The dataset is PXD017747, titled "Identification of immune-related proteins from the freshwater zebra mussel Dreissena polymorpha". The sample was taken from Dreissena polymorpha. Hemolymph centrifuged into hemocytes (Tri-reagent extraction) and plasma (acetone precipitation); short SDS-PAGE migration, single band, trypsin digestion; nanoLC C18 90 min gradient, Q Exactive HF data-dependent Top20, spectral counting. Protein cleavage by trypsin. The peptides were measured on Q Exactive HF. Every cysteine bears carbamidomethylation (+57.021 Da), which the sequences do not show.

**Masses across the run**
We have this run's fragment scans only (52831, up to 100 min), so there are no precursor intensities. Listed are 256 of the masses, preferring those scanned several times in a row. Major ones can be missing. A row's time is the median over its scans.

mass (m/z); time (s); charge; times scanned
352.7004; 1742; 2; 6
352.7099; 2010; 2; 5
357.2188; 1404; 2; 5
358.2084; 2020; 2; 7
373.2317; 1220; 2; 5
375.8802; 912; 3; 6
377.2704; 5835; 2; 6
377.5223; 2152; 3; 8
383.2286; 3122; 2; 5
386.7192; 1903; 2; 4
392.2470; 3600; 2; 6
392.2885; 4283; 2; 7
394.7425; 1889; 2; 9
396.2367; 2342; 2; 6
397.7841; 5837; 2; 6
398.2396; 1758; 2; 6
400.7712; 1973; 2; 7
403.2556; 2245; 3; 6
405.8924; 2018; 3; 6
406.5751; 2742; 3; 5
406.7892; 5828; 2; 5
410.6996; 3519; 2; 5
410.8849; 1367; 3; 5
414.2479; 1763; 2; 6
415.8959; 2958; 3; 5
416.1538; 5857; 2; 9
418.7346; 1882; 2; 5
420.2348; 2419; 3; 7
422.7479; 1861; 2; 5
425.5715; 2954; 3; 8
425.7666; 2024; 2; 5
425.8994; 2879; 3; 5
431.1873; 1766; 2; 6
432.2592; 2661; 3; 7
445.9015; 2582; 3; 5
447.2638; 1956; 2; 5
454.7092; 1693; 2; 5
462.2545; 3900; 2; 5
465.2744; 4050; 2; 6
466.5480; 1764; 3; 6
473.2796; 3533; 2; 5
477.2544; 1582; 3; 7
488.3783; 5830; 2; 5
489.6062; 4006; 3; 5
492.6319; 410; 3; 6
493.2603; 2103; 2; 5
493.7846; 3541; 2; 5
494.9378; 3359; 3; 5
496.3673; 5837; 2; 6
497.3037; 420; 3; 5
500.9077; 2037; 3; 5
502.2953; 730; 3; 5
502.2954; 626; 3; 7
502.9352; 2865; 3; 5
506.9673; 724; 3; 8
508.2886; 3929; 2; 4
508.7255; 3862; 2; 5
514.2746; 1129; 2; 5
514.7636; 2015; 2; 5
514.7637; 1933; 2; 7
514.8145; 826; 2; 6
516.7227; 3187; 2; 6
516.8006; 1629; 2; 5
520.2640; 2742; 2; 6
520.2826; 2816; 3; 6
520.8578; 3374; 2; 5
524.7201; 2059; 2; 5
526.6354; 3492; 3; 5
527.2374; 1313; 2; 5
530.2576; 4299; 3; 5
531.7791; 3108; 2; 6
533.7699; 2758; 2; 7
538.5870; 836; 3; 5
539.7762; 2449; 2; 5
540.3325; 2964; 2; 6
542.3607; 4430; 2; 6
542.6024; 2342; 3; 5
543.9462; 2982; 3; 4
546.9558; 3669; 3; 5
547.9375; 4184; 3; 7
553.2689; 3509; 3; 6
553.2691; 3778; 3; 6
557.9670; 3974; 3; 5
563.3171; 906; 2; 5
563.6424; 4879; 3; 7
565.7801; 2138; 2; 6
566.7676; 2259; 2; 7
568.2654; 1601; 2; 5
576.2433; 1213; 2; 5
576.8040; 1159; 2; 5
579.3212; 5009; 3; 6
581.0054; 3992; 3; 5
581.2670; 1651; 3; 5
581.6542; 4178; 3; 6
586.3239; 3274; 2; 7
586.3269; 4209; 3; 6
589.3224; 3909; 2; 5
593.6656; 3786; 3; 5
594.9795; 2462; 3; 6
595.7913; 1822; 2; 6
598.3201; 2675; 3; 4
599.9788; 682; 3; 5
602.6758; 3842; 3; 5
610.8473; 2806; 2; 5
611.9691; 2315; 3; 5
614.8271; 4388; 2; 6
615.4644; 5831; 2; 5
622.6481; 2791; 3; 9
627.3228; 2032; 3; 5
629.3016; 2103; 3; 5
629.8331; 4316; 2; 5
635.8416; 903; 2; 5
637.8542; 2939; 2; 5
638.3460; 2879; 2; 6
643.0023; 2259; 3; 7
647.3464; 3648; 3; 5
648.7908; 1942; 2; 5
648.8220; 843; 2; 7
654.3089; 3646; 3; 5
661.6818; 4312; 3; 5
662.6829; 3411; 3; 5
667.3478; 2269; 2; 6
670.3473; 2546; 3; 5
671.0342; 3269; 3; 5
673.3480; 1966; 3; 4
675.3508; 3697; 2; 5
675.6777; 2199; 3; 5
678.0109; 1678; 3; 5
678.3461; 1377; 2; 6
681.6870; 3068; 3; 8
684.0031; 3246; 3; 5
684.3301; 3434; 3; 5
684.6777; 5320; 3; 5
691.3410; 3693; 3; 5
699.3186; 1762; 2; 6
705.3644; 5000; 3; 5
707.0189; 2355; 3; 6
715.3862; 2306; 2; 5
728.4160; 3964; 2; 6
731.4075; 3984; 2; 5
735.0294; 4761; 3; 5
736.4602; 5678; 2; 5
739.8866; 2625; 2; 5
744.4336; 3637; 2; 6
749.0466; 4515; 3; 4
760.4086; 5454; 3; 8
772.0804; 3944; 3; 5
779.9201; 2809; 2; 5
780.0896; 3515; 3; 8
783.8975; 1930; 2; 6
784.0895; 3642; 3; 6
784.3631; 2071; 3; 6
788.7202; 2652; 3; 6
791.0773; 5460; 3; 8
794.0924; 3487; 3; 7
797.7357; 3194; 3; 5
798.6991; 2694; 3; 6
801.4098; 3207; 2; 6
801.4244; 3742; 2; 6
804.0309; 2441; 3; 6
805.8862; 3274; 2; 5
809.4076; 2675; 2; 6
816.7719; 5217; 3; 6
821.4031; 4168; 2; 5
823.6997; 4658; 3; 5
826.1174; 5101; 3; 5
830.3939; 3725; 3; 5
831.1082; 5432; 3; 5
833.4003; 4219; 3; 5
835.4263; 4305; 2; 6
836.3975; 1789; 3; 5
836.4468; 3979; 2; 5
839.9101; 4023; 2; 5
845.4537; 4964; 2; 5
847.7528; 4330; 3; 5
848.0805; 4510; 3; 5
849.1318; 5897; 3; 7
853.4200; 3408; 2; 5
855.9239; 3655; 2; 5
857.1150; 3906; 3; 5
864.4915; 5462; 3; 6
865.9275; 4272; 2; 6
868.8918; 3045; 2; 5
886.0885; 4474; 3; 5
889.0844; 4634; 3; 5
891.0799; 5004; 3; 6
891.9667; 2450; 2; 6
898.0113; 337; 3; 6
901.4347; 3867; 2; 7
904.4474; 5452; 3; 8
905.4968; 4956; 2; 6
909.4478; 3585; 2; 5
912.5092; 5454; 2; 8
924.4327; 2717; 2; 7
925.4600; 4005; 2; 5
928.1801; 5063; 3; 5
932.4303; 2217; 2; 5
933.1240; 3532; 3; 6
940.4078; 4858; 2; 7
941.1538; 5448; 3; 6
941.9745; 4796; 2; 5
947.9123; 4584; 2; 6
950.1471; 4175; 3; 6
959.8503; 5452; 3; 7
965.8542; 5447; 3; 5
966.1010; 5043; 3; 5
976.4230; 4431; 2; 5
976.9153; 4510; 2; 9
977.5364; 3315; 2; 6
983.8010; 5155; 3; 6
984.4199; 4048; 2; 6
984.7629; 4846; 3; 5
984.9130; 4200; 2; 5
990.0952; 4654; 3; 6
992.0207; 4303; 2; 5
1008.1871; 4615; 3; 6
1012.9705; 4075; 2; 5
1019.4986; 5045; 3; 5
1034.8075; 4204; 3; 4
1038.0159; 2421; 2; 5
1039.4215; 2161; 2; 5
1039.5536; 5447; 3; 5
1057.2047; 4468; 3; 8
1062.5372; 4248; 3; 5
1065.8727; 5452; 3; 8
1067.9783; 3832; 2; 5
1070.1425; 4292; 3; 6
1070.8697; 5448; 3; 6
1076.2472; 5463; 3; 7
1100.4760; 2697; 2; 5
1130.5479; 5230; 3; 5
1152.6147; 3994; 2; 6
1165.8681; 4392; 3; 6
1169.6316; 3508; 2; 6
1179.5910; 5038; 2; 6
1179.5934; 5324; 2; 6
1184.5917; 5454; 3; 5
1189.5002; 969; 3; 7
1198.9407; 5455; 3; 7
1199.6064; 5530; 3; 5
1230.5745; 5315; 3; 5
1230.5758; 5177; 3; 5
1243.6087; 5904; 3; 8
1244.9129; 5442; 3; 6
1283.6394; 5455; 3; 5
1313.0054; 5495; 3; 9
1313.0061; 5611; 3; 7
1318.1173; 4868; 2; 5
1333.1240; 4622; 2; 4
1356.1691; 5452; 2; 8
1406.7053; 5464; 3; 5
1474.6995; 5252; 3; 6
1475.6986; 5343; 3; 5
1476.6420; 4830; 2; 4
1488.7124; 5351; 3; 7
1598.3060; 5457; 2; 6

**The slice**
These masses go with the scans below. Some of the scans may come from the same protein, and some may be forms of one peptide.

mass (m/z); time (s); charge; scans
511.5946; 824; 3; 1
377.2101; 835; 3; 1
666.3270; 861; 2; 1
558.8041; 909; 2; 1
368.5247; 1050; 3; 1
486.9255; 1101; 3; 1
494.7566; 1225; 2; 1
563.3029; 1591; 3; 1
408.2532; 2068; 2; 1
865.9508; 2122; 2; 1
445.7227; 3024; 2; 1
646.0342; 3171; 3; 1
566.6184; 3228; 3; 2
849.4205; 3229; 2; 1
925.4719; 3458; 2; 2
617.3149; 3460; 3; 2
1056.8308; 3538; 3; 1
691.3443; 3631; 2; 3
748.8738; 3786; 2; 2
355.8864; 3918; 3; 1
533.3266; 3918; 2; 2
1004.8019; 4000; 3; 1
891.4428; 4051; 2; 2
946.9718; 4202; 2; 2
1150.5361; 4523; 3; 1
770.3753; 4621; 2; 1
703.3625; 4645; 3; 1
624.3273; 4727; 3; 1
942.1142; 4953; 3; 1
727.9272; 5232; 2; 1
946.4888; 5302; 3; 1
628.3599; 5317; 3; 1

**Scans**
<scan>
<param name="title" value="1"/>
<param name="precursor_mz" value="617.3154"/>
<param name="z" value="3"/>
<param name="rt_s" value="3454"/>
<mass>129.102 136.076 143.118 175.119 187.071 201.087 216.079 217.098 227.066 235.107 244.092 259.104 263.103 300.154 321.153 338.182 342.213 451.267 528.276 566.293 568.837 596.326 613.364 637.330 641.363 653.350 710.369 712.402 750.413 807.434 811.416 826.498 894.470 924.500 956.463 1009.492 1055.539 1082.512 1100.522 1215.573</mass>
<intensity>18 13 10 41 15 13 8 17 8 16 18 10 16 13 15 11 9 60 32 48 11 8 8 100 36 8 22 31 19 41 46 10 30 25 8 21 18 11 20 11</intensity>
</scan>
Peak assignments: y5 637.33 | y3 451.27 | y4 566.29 | y1 175.12 | y7 807.43 | b7 641.36 | b6 528.28 | b8 712.40 | y8 894.47 | y9 1009.49 | b12 1100.52 | y6 750.41 | internal GE 187.07 | y2-NH3 321.15 | internal GEL 300.15 | internal AE 201.09 | imm(Y) 136.08 | y2 338.18 | b12-H2O 1082.51 | b4 342.21 | a7 613.36 | b10 956.46
Best match: KAAAGELAEDSGLADLYR
Conf.: secure
From: EF-hand domain-containing protein (DPMN_123039, A0A9D4GTP7)
Probable co-eluting peptide: FDSGNLCMITGGHNLGR, charge 3, m/z 616.95; its peaks: b2 263.10 | y5 596.33 | y6 653.35 | y7 710.37 | y8 811.42 | y9 924.50 | y10 1055.54 | y11 1215.57

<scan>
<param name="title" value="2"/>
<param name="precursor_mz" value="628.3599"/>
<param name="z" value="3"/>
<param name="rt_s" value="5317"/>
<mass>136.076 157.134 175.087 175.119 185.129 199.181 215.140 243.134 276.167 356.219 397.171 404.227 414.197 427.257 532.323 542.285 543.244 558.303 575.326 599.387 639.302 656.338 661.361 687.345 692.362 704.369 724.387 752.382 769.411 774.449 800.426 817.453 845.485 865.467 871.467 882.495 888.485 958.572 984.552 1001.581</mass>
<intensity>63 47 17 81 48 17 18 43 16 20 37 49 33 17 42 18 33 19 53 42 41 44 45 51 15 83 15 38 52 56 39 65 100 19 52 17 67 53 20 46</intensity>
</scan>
Peak assignments: y5 704.37 | y1 175.12 | y7 888.49 | y6 817.45 | y4 575.33 | b7 769.41 | y7-NH3 871.47 | y5-NH3 687.35 | y3 404.23 | internal AL 185.13 | internal AL-CO 157.13 | y8 1001.58 | internal LE 243.13 | b6-NH3 639.30 | y6-NH3 800.43 | b7-NH3 752.38 | b4-NH3 397.17 | b4 414.20 | y8-NH3 984.55 | internal LEI 356.22 | y4-NH3 558.30 | b8-NH3 865.47 | internal LE-CO 215.14 | internal ALEI 427.26 | b8 882.50 | y2 276.17
Best match: LNDALEILLALEK(+43.01)QTR
Conf.: probable
From: PCI domain-containing protein (DPMN_026575, A0A9D4LRE2)

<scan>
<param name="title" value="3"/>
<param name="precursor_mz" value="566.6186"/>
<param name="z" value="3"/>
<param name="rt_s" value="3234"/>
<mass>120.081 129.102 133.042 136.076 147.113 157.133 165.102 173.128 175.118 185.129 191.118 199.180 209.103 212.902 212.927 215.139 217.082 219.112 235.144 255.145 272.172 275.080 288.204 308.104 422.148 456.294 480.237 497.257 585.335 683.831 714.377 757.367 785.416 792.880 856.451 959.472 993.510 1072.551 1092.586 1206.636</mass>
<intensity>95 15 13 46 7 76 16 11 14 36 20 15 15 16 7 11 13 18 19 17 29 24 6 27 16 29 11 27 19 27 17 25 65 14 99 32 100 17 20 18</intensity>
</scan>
Peak assignments: y9 993.51 | y8 856.45 | imm(F) 120.08 | a2 157.13 | y7 785.42 | b2 185.13 | y2 272.17 | y4 456.29 | internal FC 308.10 | y12++ 683.83 | y9++ 497.26 | y13++ 757.37 | internal CN 275.08 | y10 1092.59 | internal AF-CO 191.12 | y5 585.34 | y11 1206.64 | internal AF 219.11 | y6 714.38 | y2-NH3 255.15 | internal FCN 422.15 | internal HA 209.10 | y1 175.12 | y14++ 792.88 | imm(C(cam)) 133.04
Best match: LAFCNVHAAEEALPR
Conf.: secure
From: Glycerol-3-phosphate dehydrogenase (DPMN_189351, A0A9D4DUQ8)

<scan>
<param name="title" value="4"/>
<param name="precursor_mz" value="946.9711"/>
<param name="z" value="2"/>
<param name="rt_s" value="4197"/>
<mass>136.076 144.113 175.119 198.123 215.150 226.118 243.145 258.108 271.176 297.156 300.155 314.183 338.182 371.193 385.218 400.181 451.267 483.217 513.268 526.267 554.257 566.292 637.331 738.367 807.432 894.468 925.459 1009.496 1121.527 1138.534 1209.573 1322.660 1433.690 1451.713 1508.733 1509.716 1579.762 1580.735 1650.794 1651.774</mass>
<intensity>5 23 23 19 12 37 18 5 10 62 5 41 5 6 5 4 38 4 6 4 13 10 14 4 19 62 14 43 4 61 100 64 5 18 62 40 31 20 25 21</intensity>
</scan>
Compared with scan 1, this peptide measures about 43.00 Da heavier. Shared peaks include scan 1's y1, y2, y3, y4, y5, y7, y8 and y9. Shifted by that mass: scan 1's b4 to 385.22.
Peak assignments: y11 1209.57 | y12 1322.66 | y14 1508.73 | b3-NH3 297.16 | y8 894.47 | y10 1138.53 | y9 1009.50 | b3 314.18 | y3 451.27 | b2-NH3 226.12 | y15 1579.76 | y16 1650.79 | y1 175.12 | a1 144.11 | y7 807.43 | y13 1451.71 | b2 243.15 | y5 637.33 | b6-NH3 554.26 | a2 215.15 | y4 566.29 | internal AGEL 371.19 | y13-H2O 1433.69 | imm(Y) 136.08 | y2 338.18 | internal GEL 300.16 | b4 385.22 | internal AGE 258.11
Best match: K(+43.01)AAAGELAEDSGLADLYR
Conf.: favoured
Next best: (+43.01)-KAAAGELAEDSGLADLYR, outside chance
The fragments leave the site open.
From: EF-hand domain-containing protein (DPMN_123039, A0A9D4GTP7)

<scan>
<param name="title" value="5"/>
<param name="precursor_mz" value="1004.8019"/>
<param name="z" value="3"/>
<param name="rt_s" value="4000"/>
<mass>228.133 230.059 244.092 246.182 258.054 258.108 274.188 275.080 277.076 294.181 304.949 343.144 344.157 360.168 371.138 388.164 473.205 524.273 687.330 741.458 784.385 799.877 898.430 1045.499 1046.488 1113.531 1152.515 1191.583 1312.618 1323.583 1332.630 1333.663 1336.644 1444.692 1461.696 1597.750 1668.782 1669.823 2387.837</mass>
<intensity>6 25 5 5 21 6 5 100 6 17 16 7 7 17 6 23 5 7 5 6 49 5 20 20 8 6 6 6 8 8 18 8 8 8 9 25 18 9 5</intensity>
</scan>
Peak assignments: b2 275.08 | y6 784.39 | y13 1597.75 | b3 388.16 | b2-NH3 258.05 | y8 1045.50 | y7 898.43 | y11 1332.63 | y14 1668.78 | y2 294.18 | a3 360.17 | y23++ 1312.62 | y4 524.27 | internal NI 228.13 | internal EQ 258.11 | b3-NH3 371.14 | y5 687.33 | internal NE 244.09
Best match: CNINEGVEQEAVAHQSTVFNPYTEFK as its M+1 isotope
Conf.: probable
From: EF-hand domain-containing protein (DPMN_123039, A0A9D4GTP7)

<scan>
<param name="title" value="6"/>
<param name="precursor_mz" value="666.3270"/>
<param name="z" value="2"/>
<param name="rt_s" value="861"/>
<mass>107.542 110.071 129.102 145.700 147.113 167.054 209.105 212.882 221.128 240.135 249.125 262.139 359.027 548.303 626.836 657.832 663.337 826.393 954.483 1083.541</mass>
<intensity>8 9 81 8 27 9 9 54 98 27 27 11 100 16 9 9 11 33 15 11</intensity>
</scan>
Peak assignments: a2 221.13 | y1-H2O 129.10 | y7 826.39 | y1 147.11 | b2 249.13 | y5 548.30 | y8 954.48 | y6 663.34 | y2 262.14 | y9 1083.54
Best match: TFEKYDTGKDK
Conf.: secure
From: EF-hand domain-containing protein (DPMN_123039, A0A9D4GTP7)

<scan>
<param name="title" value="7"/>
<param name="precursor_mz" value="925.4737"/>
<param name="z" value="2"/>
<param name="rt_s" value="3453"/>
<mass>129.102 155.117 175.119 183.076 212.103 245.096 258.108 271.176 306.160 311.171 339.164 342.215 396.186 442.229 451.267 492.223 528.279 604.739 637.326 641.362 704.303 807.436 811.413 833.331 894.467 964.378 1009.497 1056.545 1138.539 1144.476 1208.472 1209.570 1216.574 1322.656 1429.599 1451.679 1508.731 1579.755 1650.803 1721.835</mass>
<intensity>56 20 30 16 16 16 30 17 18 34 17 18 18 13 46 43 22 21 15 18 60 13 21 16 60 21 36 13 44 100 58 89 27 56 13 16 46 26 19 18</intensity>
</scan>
Same neutral mass as scan 1, at another charge and at about the same time. Recurring here: scan 1's b6, b7, y1, y3, y5, y7, y8 and y9.
Peak assignments: y11 1209.57 | y8 894.47 | y12 1322.66 | y14 1508.73 | y3 451.27 | y10 1138.54 | y9 1009.50 | internal AGE 258.11 | y1 175.12 | y15 1579.76 | b6 528.28 | y16 1650.80 | b4 342.22 | b7 641.36 | y17 1721.84 | b3 271.18 | y5 637.33 | y7 807.44
Best match: KAAAGELAEDSGLADLYR
Conf.: probable
From: EF-hand domain-containing protein (DPMN_123039, A0A9D4GTP7)

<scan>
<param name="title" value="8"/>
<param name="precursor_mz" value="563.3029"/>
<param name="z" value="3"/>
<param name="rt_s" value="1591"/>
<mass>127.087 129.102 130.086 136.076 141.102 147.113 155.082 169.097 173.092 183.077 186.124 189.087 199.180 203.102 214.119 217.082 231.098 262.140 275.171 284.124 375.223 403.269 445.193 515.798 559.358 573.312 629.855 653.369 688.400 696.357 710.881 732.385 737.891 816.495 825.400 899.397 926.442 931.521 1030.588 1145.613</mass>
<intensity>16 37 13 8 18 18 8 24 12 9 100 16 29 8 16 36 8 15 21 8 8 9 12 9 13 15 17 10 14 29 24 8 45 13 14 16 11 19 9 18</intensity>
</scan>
Peak assignments: a2 186.12 | y14++ 737.89 | y1-H2O 129.10 | internal SE 217.08 | y3 275.17 | y9 931.52 | y1 147.11 | y11 1145.61 | y12++ 629.86 | internal SE-CO 189.09 | b2 214.12 | y11++ 573.31 | y7 688.40 | y8 816.50 | y6 559.36 | y1-NH3 130.09 | internal SEID 445.19 | y10++ 515.80 | y10 1030.59 | y4 403.27 | b3-NH3 284.12
Best match: NVSEIDVDKEGVKGAK
Conf.: secure
From: EF-hand domain-containing protein (DPMN_123039, A0A9D4GTP7)

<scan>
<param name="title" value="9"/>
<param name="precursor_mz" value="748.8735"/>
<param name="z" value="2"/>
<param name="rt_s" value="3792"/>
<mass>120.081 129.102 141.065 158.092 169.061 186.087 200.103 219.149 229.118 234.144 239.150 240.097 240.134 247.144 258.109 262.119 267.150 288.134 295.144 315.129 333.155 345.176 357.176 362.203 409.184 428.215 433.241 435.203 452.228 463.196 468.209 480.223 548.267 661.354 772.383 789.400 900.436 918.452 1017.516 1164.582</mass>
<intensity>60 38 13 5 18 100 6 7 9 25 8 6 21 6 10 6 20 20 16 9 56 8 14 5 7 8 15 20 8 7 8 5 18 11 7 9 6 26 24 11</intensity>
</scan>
Peak assignments: b2 186.09 | imm(F) 120.08 | b3 333.16 | y8 918.45 | y2 234.14 | y9 1017.52 | internal FF-CO 267.15 | y5 548.27 | b2-NH3 169.06 | internal FF 295.14 | y4 433.24 | internal VEQ 357.18 | y10 1164.58 | y6 661.35 | internal EQ 258.11 | internal DAQ 315.13 | internal VE 229.12 | internal QIDA 428.22 | y3-NH3 345.18 | a4 452.23 | y7-NH3 772.38 | internal FV-CO 219.15 | b4-NH3 463.20 | internal NFF 409.18 | internal EQ-H2O 240.10 | y8-H2O 900.44 | internal FV 247.14 | internal AQ 200.10 | internal NF 262.12 | a2 158.09 | y3 362.20 | b4 480.22
Best match: ANFFVEQIDAQKS
Conf.: secure
From: EF-hand domain-containing protein (DPMN_123039, A0A9D4GTP7)

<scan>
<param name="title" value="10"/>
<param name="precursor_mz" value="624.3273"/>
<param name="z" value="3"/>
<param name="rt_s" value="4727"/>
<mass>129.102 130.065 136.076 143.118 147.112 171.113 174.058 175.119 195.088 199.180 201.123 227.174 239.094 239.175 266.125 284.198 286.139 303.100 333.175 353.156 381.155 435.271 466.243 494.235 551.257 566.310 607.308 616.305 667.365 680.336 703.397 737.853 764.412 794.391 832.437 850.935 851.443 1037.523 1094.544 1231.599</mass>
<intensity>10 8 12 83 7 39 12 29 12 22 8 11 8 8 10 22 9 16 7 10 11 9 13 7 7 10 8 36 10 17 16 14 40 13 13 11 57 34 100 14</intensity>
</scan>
Peak assignments: y9 1094.54 | a2 143.12 | y7 851.44 | y6 764.41 | b2 171.11 | y10++ 616.31 | y8 1037.52 | y1 175.12 | b3 284.20 | internal LL-CO 199.18 | y12++ 680.34 | y13++ 737.85 | y10 1231.60 | y14++ 794.39 | internal HG 195.09 | internal LL 227.17 | y15++ 850.94 | internal GAH 266.13 | y5 667.37 | y4 566.31 | internal LDG 286.14 | y3 435.27
Best match: GLLLDGAHGWSPTMFIR
Conf.: secure
From: Glycerol-3-phosphate dehydrogenase (DPMN_189351, A0A9D4DUQ8)

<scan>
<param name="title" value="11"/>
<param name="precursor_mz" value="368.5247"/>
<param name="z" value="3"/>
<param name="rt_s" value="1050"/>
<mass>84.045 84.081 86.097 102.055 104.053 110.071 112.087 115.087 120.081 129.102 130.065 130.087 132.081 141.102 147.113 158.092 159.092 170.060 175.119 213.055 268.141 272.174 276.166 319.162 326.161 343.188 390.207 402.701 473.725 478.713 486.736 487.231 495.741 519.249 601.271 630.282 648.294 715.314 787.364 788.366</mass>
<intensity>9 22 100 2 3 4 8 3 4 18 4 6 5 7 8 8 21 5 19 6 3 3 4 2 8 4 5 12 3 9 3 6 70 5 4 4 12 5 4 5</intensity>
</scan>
Peak assignments: imm(L/I) 86.10 | y7++ 495.74 | imm(W) 159.09 | y1 175.12 | y5 648.29 | y6++ 402.70 | imm(E-H2O) 84.05 | y1-NH3 158.09 | imm(R-NH3) 112.09 | y7-NH3++ 487.23 | y3 390.21 | y4 519.25 | y2 276.17 | internal WR 343.19 | y6-NH3 787.36 | y5-H2O 630.28 | internal WREE 601.27 | a2 272.17 | y7-H2O++ 486.74 | imm(E) 102.06
Best match: IWREENTR
Conf.: secure
From: Clathrin light chain (DPMN_021210, A0A9D4NMH8)

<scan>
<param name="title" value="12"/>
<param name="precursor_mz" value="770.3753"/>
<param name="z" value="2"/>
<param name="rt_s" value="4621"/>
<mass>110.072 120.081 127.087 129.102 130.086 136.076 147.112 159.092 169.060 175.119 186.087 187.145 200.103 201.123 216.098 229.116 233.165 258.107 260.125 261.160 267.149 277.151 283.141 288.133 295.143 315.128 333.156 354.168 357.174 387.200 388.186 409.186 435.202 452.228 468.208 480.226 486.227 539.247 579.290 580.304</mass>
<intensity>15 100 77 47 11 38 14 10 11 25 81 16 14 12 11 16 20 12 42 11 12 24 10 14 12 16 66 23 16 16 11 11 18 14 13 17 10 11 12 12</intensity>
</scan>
Peak assignments: imm(F) 120.08 | b2 186.09 | b3 333.16 | y2-NH3 260.13 | y2 277.15 | b4 480.23 | y3-H2O 387.20 | internal VEQ 357.17 | internal VE 229.12 | internal DAQ 315.13 | internal AQ 200.10 | a4 452.23 | b5 579.29 | internal EQ 258.11 | internal FF 295.14 | internal VE-CO 201.12 | internal FF-CO 267.15 | y3-NH3 388.19 | internal NFF 409.19 | b2-NH3 169.06 | internal DAQK(+43.01) 486.23
Best match: ANFFVEQIDAQK(+43.01)S
Conf.: uncertain
From: EF-hand domain-containing protein (DPMN_123039, A0A9D4GTP7), if the peptide is right

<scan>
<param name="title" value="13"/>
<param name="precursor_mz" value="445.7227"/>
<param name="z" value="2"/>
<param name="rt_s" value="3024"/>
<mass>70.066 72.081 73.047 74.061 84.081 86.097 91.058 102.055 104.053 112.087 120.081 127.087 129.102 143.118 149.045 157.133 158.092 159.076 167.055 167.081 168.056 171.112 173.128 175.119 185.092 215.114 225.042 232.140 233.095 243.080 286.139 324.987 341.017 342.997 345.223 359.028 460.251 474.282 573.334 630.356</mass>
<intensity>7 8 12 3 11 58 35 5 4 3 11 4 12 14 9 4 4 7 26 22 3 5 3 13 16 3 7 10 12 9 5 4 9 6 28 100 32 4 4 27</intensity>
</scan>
Peak assignments: imm(L/I) 86.10 | y4 460.25 | y3 345.22 | y6 630.36 | y1 175.12 | a2 233.10 | y2 232.14 | b2-H2O 243.08 | internal GLD 286.14 | a1 102.06 | imm(M) 104.05 | y5 573.33 | y1-NH3 158.09 | imm(R-NH3) 112.09 | y2-NH3 215.11
Best match: EMGLDLGR
Conf.: secure
From: Glycerol-3-phosphate dehydrogenase (DPMN_189351, A0A9D4DUQ8)

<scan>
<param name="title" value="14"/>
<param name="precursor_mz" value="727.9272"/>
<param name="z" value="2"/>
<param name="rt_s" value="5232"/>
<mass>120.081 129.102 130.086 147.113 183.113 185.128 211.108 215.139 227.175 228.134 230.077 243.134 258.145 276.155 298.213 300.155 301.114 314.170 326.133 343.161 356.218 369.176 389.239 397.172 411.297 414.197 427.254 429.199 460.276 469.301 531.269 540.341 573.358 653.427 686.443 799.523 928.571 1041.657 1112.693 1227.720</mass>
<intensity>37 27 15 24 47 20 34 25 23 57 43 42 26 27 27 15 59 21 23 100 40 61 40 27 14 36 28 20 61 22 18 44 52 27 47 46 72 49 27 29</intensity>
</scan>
Relative to scan 2, the neutral mass is about 428.22 Da lighter. Recurring here: scan 2's b4. Moved by the same mass: that scan's y4 to 147.11 (y1 here), y5 to 276.16 (y2 here), y6 to 389.24 (y3 here), y7 to 460.28 (y4 here), y8 to 573.36 (y5 here).
Peak assignments: b3 343.16 | y8 928.57 | y4 460.28 | internal NDA 301.11 | b2 228.13 | y5 573.36 | y9 1041.66 | y6 686.44 | y7 799.52 | internal ND 230.08 | internal LE 243.13 | y3 389.24 | internal LEI 356.22 | b4 414.20 | b2-NH3 211.11 | y11 1227.72 | internal ALEI 427.25 | internal LLA 298.21 | y1-H2O 129.10 | b4-NH3 397.17 | y10 1112.69 | y2 276.16 | y2-H2O 258.15 | internal LE-CO 215.14 | y1 147.11 | internal IL 227.18 | b3-NH3 326.13 | internal LEIL 469.30 | internal ALE 314.17 | internal AL 185.13 | internal DALE 429.20 | internal DAL 300.16 | y1-NH3 130.09 | internal ILLA 411.30
Best match: LNDALEILLALEK
Conf.: secure
From: PCI domain-containing protein (DPMN_026575, A0A9D4LRE2)

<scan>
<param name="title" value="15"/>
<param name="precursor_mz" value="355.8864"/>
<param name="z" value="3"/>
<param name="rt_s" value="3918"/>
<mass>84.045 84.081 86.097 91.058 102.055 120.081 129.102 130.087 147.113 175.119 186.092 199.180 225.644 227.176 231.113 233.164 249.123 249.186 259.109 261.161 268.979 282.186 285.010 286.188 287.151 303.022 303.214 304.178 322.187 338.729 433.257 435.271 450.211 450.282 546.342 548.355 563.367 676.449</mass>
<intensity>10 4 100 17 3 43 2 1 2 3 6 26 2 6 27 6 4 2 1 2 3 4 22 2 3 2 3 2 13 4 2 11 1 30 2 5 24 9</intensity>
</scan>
Peak assignments: imm(L/I) 86.10 | imm(F) 120.08 | y3 450.28 | internal LL-CO 199.18 | y4 563.37 | imm(E-H2O) 84.05 | y5 676.45 | internal FL-CO 233.16 | internal LL 227.18 | y4++ 282.19 | y5++ 338.73 | imm(K-NH3) 84.08 | a2 249.12 | y2 303.21 | a1 102.06 | internal FL 261.16 | internal FR 304.18 | y3-NH3 433.26 | y2-NH3 286.19 | y1-H2O 129.10 | y1 147.11 | y3++ 225.64 | y4-NH3 546.34 | y1-NH3 130.09 | b2-H2O 259.11
Best match: EFLLIFRK
Conf.: secure
From: EF-hand domain-containing protein (DPMN_123039, A0A9D4GTP7)

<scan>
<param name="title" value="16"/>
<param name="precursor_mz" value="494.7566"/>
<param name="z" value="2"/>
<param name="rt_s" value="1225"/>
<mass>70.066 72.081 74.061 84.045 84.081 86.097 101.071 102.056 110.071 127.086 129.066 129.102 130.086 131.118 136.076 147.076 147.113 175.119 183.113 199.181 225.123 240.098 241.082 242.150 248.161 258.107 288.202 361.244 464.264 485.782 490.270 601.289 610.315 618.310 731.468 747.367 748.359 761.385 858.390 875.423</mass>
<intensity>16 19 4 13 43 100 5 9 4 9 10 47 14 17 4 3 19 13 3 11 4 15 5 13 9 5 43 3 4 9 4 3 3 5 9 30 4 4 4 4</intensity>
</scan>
Peak assignments: imm(L/I) 86.10 | y2 288.20 | y6 747.37 | internal QE-H2O 240.10 | b2 242.15 | imm(E-H2O) 84.05 | y1 175.12 | imm(E) 102.06 | imm(Q) 101.07 | internal QE 258.11 | y4 490.27 | y7 875.42 | b2-NH3 225.12 | y7-NH3 858.39 | y5-NH3 601.29
Best match: IQEQSDLR
Conf.: secure
From: EIF3j (DPMN_113577, A0A9D4QR47)

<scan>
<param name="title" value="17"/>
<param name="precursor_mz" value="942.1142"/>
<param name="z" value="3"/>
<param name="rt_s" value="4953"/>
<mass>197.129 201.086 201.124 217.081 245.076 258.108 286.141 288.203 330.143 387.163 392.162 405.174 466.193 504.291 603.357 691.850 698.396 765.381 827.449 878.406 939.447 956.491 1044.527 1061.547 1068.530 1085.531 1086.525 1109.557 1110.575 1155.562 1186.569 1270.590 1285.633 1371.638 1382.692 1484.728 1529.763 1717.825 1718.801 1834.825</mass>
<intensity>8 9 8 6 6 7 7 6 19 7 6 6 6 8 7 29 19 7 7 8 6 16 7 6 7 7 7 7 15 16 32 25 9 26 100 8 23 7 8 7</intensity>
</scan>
Peak assignments: y11 1382.69 | y9 1186.57 | y11++ 691.85 | y12 1529.76 | y5 698.40 | b3-H2O 330.14 | y7 956.49 | b2 201.09 | y10 1285.63 | internal PV 197.13 | internal VT 201.12 | y14 1717.83 | y6 827.45 | y8 13C 1086.53 | internal GID 286.14 | b4-H2O 387.16 | y12++ 765.38 | y8 1085.53 | y7-NH3 939.45 | b4 405.17
Best match: EAFGIDSTGIDGMFPVTEEEFTKFR as its M+1 isotope
Conf.: secure
From: EIF3j (DPMN_113577, A0A9D4QR47)

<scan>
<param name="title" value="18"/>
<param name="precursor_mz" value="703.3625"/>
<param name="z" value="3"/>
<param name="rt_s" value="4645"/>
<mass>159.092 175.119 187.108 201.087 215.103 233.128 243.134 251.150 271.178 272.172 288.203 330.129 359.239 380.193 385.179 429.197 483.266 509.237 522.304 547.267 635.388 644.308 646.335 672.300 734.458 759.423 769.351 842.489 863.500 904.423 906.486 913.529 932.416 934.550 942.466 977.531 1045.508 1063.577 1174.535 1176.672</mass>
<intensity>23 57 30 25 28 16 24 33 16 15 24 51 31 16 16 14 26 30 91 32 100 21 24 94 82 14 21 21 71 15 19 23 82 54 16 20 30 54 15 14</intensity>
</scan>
Peak assignments: y5 635.39 | b5 672.30 | y4 522.30 | b7 932.42 | y6 734.46 | y7 863.50 | y1 175.12 | y9 1063.58 | internal EAE 330.13 | b2 251.15 | y3 359.24 | b8 1045.51 | b4 509.24 | internal EA 201.09 | internal LE 243.13 | y2 288.20 | b6 769.35 | a5 644.31 | y2-NH3 271.18 | b6++ 385.18 | b3 380.19 | b9 1174.54 | a7 904.42 | y10 1176.67 | internal EAEV 429.20
Best match: LHEEYPYLEAEVIYAIR
Conf.: secure
From: Glycerol-3-phosphate dehydrogenase (DPMN_189351, A0A9D4DUQ8)

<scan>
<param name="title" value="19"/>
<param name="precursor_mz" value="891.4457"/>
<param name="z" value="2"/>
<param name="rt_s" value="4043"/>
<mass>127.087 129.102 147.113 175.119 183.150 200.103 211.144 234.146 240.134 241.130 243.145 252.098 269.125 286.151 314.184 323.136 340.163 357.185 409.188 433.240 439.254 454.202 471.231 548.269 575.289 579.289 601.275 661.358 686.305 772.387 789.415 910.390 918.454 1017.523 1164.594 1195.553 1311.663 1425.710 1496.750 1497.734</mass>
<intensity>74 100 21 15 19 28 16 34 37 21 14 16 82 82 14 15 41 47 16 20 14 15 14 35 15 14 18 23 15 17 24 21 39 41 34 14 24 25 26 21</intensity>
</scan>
Relative to scan 9, the neutral mass is about 285.14 Da heavier. The peaks in common include scan 9's y2, y4, y5, y6, y8, y9 and y10. Moved by the same mass: that scan's b2 to 471.23 (b4 here).
Peak assignments: b2-NH3 269.13 | b2 286.15 | b3 357.19 | y9 1017.52 | b3-NH3 340.16 | y8 918.45 | y5 548.27 | y10 1164.59 | y2 234.15 | internal AQ 200.10 | y13 1496.75 | y12 1425.71 | y7 789.42 | y11 1311.66 | y6 661.36 | y4 433.24 | b5-NH3 601.28 | y7-NH3 772.39 | internal NFF 409.19 | b4-NH3 454.20 | internal K(+43.01)A 243.15 | b4 471.23
Best match: NK(+43.01)ANFFVEQIDAQKS
Conf.: probable
From: EF-hand domain-containing protein (DPMN_123039, A0A9D4GTP7)

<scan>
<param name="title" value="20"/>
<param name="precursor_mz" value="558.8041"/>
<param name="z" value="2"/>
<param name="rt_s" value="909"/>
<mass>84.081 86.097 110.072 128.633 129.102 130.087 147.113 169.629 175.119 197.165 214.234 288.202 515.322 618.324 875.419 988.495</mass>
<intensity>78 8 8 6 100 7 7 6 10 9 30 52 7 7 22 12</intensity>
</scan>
Relative to scan 16, the neutral mass is about 128.09 Da heavier. The peaks in common include scan 16's y1, y2 and y7.
Peak assignments: imm(K-NH3) 84.08 | y2 288.20 | y7 875.42 | y8 988.50 | y1 175.12 | imm(L/I) 86.10 | y5 618.32
Best match: KIQEQSDLR
Conf.: secure
From: EIF3j (DPMN_113577, A0A9D4QR47)

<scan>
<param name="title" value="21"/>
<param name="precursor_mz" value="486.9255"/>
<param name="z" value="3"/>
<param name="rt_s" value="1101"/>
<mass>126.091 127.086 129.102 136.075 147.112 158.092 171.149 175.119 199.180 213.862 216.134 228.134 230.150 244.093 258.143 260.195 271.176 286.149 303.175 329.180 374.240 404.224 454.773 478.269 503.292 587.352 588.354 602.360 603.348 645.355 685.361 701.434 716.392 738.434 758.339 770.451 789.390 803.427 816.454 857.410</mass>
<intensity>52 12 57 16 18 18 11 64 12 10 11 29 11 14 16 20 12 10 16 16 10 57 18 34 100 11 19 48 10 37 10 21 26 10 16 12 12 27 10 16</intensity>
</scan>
Peak assignments: y5 503.29 | y1 175.12 | y4 404.22 | y6 602.36 | y7 701.43 | y1-NH3 158.09 | y3 303.18 | b7 758.34 | b8 857.41 | internal VTG 258.14 | internal VTGA 329.18 | internal DQ 244.09 | b2 216.13 | y3-NH3 286.15
Best match: SKDQQGNVVVTGAR
Conf.: secure
From: Glycerol-3-phosphate dehydrogenase (DPMN_189351, A0A9D4DUQ8)

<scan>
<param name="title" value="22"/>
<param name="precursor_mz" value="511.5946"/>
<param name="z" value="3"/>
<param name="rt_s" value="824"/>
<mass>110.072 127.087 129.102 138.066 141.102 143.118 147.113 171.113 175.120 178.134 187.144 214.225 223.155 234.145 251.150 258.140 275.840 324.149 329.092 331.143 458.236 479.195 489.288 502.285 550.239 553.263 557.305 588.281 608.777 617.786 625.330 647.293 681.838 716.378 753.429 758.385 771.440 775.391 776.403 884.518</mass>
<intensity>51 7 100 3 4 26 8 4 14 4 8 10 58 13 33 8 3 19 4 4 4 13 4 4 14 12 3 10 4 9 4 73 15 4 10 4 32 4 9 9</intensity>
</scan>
Peak assignments: y6 647.29 | a2 143.12 | y6++ 324.15 | y12++ 681.84 | y5 550.24 | y1 175.12 | y10++ 553.26 | b5 588.28 | y11++ 617.79 | internal CGL 331.14 | y7 775.39 | b3-H2O++ 141.10 | b7 758.39 | b2 171.11 | y11-H2O++ 608.78
Best match: AVKECGLKPASGCR
Conf.: secure
From: Glycerol-3-phosphate dehydrogenase (DPMN_189351, A0A9D4DUQ8)

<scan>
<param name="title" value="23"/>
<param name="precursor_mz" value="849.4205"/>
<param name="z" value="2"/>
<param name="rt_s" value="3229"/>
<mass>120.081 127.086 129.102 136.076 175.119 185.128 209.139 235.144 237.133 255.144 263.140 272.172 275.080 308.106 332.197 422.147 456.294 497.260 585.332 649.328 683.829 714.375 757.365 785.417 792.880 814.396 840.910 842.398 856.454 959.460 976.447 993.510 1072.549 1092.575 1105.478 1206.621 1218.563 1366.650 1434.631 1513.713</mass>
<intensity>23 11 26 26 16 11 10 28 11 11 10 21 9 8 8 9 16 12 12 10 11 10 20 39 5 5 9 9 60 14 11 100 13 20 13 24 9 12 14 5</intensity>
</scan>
The same neutral mass as scan 3, at another charge and at about the same time. Recurring here: that scan's y8, y9, y9++, y10, y11, y12++, y13++ and y14++.
Peak assignments: y9 993.51 | y8 856.45 | y7 785.42 | y11 1206.62 | imm(F) 120.08 | y2 272.17 | y13++ 757.37 | y10 1092.58 | y4 456.29 | y1 175.12 | y5 585.33 | y12 1366.65 | y9++ 497.26 | y2-NH3 255.14 | y12++ 683.83 | b2 185.13 | internal VH 237.13 | y6 714.38 | internal VH-CO 209.14 | b7 842.40 | prec-NH3++ 840.91 | internal FCN 422.15 | internal CN 275.08 | b3 332.20 | internal FC 308.11 | y13 1513.71 | a7 814.40 | y14++ 792.88
Best match: LAFCNVHAAEEALPR
Conf.: probable
From: Glycerol-3-phosphate dehydrogenase (DPMN_189351, A0A9D4DUQ8)

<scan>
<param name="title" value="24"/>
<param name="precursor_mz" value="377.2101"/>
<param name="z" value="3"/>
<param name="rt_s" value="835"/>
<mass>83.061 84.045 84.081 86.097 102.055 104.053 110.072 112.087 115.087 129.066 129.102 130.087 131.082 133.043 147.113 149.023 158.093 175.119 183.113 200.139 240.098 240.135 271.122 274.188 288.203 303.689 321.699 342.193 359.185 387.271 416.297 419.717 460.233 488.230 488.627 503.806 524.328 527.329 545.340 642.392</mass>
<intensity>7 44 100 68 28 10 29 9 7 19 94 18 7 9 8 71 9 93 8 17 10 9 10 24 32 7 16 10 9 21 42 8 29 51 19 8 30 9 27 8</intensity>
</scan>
Peak assignments: imm(K-NH3) 84.08 | y1 175.12 | imm(L/I) 86.10 | b4 488.23 | imm(E-H2O) 84.05 | y3 416.30 | y2 288.20 | a4 460.23 | imm(E) 102.06 | y4 545.34 | y3-NH3++ 200.14 | y5++ 321.70 | imm(M) 104.05 | b2-NH3 271.12 | imm(R-NH3) 112.09 | y4-H2O 527.33 | b3 359.19 | y1-NH3 158.09 | y5 642.39
Best match: MRAEPEKIR
Conf.: secure
From: Clathrin light chain (DPMN_021210, A0A9D4NMH8)

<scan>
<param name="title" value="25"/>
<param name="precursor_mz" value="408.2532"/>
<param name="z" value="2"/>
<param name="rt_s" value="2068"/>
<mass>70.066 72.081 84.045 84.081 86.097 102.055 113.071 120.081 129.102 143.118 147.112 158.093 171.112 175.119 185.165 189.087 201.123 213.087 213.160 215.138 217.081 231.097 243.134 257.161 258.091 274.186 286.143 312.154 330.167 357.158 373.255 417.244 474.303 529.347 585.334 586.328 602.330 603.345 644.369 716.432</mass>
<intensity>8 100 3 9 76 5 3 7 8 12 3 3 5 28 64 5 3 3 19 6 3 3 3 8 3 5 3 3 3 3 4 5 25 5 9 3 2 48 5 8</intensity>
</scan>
Peak assignments: imm(V) 72.08 | imm(L/I) 86.10 | a2 185.17 | y5 603.35 | y1 175.12 | y4 474.30 | b2 213.16 | y5-H2O 585.33 | y2-NH3 257.16 | y6 716.43 | internal LE-CO 215.14 | y2 274.19 | imm(E) 102.06 | y3 373.26 | internal ETV-H2O 312.15 | internal TV 201.12 | imm(E-H2O) 84.05 | internal ET-H2O 213.09 | internal ETV 330.17 | internal LE 243.13 | y1-NH3 158.09 | internal ET 231.10
Best match: VLETVVR
Conf.: secure
From: PCI domain-containing protein (DPMN_026575, A0A9D4LRE2)

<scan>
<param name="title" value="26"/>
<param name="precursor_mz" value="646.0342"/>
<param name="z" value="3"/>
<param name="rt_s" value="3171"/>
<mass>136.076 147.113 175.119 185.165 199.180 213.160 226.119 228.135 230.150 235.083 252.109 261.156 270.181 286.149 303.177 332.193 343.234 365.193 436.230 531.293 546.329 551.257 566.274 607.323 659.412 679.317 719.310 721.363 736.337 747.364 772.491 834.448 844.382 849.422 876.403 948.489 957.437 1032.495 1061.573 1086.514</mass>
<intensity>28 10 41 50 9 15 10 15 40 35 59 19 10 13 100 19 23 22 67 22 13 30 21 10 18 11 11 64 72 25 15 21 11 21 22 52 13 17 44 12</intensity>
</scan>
Peak assignments: b2 252.11 | b2-NH3 235.08 | b3 365.19 | y4 332.19 | y3 261.16 | y7 659.41 | y8 772.49 | y6 546.33 | b5 607.32 | y1 147.11
Best match: NHIIEVSQDKLITIAGGK
Conf.: secure
From: Glycerol-3-phosphate dehydrogenase (DPMN_189351, A0A9D4DUQ8)

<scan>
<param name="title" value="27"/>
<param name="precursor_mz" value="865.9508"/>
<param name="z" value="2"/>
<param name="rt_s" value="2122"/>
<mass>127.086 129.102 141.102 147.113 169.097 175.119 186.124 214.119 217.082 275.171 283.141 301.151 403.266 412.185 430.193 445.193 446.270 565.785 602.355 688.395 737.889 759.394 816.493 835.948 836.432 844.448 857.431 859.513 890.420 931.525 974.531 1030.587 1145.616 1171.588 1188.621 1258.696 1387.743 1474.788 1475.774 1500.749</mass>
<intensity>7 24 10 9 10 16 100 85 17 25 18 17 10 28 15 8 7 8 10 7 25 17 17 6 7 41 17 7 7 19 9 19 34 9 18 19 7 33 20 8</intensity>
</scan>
Peak assignments: no assignments
Best match: none found

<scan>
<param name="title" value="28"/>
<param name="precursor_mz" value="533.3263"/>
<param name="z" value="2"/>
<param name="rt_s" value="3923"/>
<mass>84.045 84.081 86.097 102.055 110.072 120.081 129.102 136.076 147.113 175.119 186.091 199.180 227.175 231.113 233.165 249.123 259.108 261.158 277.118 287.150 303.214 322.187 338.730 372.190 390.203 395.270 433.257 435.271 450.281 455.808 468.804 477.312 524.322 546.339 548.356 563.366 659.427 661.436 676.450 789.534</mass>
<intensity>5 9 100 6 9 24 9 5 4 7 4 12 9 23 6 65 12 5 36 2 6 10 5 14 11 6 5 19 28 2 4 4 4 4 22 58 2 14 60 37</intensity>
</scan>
Same neutral mass as scan 15, in a different charge state and at about the same time. Shared peaks include scan 15's y1, y2, y3, y4, y5 and y5++.
Peak assignments: imm(L/I) 86.10 | a2 249.12 | y5 676.45 | y4 563.37 | y6 789.53 | b2 277.12 | y3 450.28 | imm(F) 120.08 | b3-H2O 372.19 | b2-H2O 259.11 | internal LL-CO 199.18 | b3 390.20 | imm(K-NH3) 84.08 | y1-H2O 129.10 | internal LL 227.18 | a1 102.06 | y2 303.21 | internal FL-CO 233.17 | y6++ 395.27 | y3-NH3 433.26 | imm(E-H2O) 84.05 | y5++ 338.73 | internal FL 261.16 | y1 147.11 | y7++ 468.80 | prec-H2O++ 524.32 | y4-NH3 546.34 | y5-NH3 659.43
Best match: EFLLIFRK
Conf.: secure
From: EF-hand domain-containing protein (DPMN_123039, A0A9D4GTP7)

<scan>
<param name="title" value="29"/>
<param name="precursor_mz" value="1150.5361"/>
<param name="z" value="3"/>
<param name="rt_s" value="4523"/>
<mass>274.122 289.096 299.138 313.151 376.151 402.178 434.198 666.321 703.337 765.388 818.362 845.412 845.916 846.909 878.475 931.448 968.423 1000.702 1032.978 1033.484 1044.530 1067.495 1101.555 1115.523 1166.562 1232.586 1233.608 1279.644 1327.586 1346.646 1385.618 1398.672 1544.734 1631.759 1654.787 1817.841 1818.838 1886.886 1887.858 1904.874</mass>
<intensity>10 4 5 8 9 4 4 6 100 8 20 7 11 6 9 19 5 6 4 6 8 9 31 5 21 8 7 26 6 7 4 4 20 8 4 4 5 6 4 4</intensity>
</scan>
Peak assignments: y7 703.34 | y11 1101.56 | b12 1279.64 | b11 1166.56 | y8 818.36 | y15 1544.73 | y9 931.45 | b2 274.12 | b10 1067.50 | internal PDY 376.15 | internal QPS 313.15 | y12 1232.59 | y16 1631.76 | y10 1044.53 | y13 1346.65 | b17-H2O 1886.89 | b9 968.42 | b16 13C 1818.84 | b3 402.18 | y4 434.20 | b15 1654.79 | b17-NH3 1887.86 | b17 1904.87 | b16 1817.84 | internal CQ 289.10
Best match: ICQPSSGTHVVLPDYYSPTNMGLLDPATSDGR as its M+1 isotope
Conf.: probable
From: Glycerol-3-phosphate dehydrogenase (DPMN_189351, A0A9D4DUQ8)

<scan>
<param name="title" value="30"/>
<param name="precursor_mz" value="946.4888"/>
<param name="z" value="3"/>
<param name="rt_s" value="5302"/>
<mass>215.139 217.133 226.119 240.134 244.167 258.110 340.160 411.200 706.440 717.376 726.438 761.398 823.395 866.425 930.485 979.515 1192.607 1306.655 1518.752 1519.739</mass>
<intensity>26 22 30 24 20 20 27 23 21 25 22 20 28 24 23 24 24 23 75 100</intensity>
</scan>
Peak assignments: no assignments
Best match: unknown

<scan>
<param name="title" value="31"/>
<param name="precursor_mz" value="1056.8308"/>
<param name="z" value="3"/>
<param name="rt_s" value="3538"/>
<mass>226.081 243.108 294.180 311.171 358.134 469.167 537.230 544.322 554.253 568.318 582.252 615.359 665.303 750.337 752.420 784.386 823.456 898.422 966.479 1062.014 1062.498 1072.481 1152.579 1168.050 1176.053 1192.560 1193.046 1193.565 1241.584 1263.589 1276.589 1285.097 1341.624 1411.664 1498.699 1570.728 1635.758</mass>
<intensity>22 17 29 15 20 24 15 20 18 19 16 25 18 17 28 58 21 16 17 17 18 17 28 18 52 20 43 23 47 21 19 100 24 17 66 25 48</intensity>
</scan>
Peak assignments: y6 784.39 | b22++ 1241.58 | b21++ 1193.05 | y2 294.18 | b14 1570.73 | b19++ 1062.50 | b11++ 665.30 | b9 1072.48 | b13++ 750.34 | y7 898.42
Best match: RCNINEGVEQEAVAHQ(+0.98)STVFNPYTEFK
Conf.: uncertain
Next best: RCNINEGVEQEAVAHQSTVFNPYTEFK as its M+1 isotope, outside chance; RCNINEGVEQEAVAHQSTVFN(+0.98)PYTEFK, outside chance
From: EF-hand domain-containing protein (DPMN_123039, A0A9D4GTP7)

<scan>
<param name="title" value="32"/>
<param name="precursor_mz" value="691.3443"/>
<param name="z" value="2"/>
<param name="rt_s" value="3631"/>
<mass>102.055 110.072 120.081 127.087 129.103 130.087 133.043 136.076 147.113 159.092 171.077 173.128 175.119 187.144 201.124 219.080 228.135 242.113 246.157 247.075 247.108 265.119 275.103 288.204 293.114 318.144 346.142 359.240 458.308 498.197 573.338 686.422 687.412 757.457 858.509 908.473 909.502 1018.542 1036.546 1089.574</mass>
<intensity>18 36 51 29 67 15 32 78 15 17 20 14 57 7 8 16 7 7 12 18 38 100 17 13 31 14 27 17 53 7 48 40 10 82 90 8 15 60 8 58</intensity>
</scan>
Peak assignments: a2 265.12 | y8 858.51 | y7 757.46 | imm(Y) 136.08 | y9 1018.54 | y10 1089.57 | y1 175.12 | y4 458.31 | y5 573.34 | y6 686.42 | imm(C(cam)) 133.04 | b2 293.11 | b3-H2O 346.14 | a1 102.06 | y3 359.24 | b2-H2O 275.10 | y2 246.16
Best match: EYACTAIDVIAR
Conf.: secure
From: Glycerol-3-phosphate dehydrogenase (DPMN_189351, A0A9D4DUQ8)

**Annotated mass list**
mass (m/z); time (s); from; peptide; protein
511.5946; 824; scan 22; AVKECGLKPASGCR; Glycerol-3-phosphate dehydrogenase (A0A9D4DUQ8)
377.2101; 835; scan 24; MRAEPEKIR; Clathrin light chain (A0A9D4NMH8)
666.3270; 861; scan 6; TFEKYDTGKDK; EF-hand domain-containing protein (A0A9D4GTP7)
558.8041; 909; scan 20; KIQEQSDLR; EIF3j (A0A9D4QR47)
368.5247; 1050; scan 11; IWREENTR; Clathrin light chain (A0A9D4NMH8)
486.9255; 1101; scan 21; SKDQQGNVVVTGAR; Glycerol-3-phosphate dehydrogenase (A0A9D4DUQ8)
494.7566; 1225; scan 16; IQEQSDLR; EIF3j (A0A9D4QR47)
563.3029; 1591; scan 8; NVSEIDVDKEGVKGAK; EF-hand domain-containing protein (A0A9D4GTP7)
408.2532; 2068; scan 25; VLETVVR; PCI domain-containing protein (A0A9D4LRE2)
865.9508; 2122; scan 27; unknown; -
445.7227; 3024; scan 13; EMGLDLGR; Glycerol-3-phosphate dehydrogenase (A0A9D4DUQ8)
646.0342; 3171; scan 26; NHIIEVSQDKLITIAGGK; Glycerol-3-phosphate dehydrogenase (A0A9D4DUQ8)
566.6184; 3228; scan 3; LAFCNVHAAEEALPR; Glycerol-3-phosphate dehydrogenase (A0A9D4DUQ8)
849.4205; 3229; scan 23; LAFCNVHAAEEALPR; Glycerol-3-phosphate dehydrogenase (A0A9D4DUQ8)
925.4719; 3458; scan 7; KAAAGELAEDSGLADLYR; EF-hand domain-containing protein (A0A9D4GTP7)
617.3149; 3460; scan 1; KAAAGELAEDSGLADLYR; EF-hand domain-containing protein (A0A9D4GTP7)
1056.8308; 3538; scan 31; RCNINEGVEQEAVAHQ(+0.98)STVFNPYTEFK (modification uncertain); EF-hand domain-containing protein (A0A9D4GTP7)
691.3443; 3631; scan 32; EYACTAIDVIAR; Glycerol-3-phosphate dehydrogenase (A0A9D4DUQ8)
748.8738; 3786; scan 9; ANFFVEQIDAQKS; EF-hand domain-containing protein (A0A9D4GTP7)
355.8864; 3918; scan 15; EFLLIFRK; EF-hand domain-containing protein (A0A9D4GTP7)
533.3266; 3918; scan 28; EFLLIFRK; EF-hand domain-containing protein (A0A9D4GTP7)
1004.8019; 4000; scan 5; CNINEGVEQEAVAHQSTVFNPYTEFK as its M+1 isotope; EF-hand domain-containing protein (A0A9D4GTP7)
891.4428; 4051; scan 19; NK(+43.01)ANFFVEQIDAQKS; EF-hand domain-containing protein (A0A9D4GTP7)
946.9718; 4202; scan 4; K(+43.01)AAAGELAEDSGLADLYR (site uncertain); EF-hand domain-containing protein (A0A9D4GTP7)
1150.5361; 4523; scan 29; ICQPSSGTHVVLPDYYSPTNMGLLDPATSDGR as its M+1 isotope; Glycerol-3-phosphate dehydrogenase (A0A9D4DUQ8)
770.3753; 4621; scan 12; ANFFVEQIDAQK(+43.01)S (only a guess); EF-hand domain-containing protein (A0A9D4GTP7), if the peptide is right
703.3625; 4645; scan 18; LHEEYPYLEAEVIYAIR; Glycerol-3-phosphate dehydrogenase (A0A9D4DUQ8)
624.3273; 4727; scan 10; GLLLDGAHGWSPTMFIR; Glycerol-3-phosphate dehydrogenase (A0A9D4DUQ8)
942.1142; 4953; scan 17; EAFGIDSTGIDGMFPVTEEEFTKFR as its M+1 isotope; EIF3j (A0A9D4QR47)
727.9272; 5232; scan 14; LNDALEILLALEK; PCI domain-containing protein (A0A9D4LRE2)
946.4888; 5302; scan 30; unknown; -
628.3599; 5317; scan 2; LNDALEILLALEK(+43.01)QTR; PCI domain-containing protein (A0A9D4LRE2)

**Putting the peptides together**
- Scans 1, 4, 5, 6, 7, 8, 9, 15, 19, 28 and 31: 8 peptides of EF-hand domain-containing protein (DPMN_123039, A0A9D4GTP7). These scans cover residues 13-39, 52-62, 104-144 and 187-201 of its 201 residues. Scan 12 may belong here too.
- Scans 2, 14 and 25: 3 peptides of PCI domain-containing protein (DPMN_026575, A0A9D4LRE2). These scans cover residues 37-52 and 63-69 of its 454 residues.
- Scans 3, 10, 13, 18, 21, 22, 23, 26, 29 and 32: 9 peptides of Glycerol-3-phosphate dehydrogenase (DPMN_189351, A0A9D4DUQ8). These scans cover residues 256-269, 308-339, 419-436, 451-464, 467-483, 527-555, 559-573 and 603-610 of its 667 residues.
- Scans 11 and 24: 2 peptides of Clathrin light chain (DPMN_021210, A0A9D4NMH8). These scans cover residues 103-119 of its 221 residues.
- Scans 16, 17 and 20: 3 peptides of EIF3j (DPMN_113577, A0A9D4QR47). These scans cover residues 106-114 and 118-142 of its 240 residues.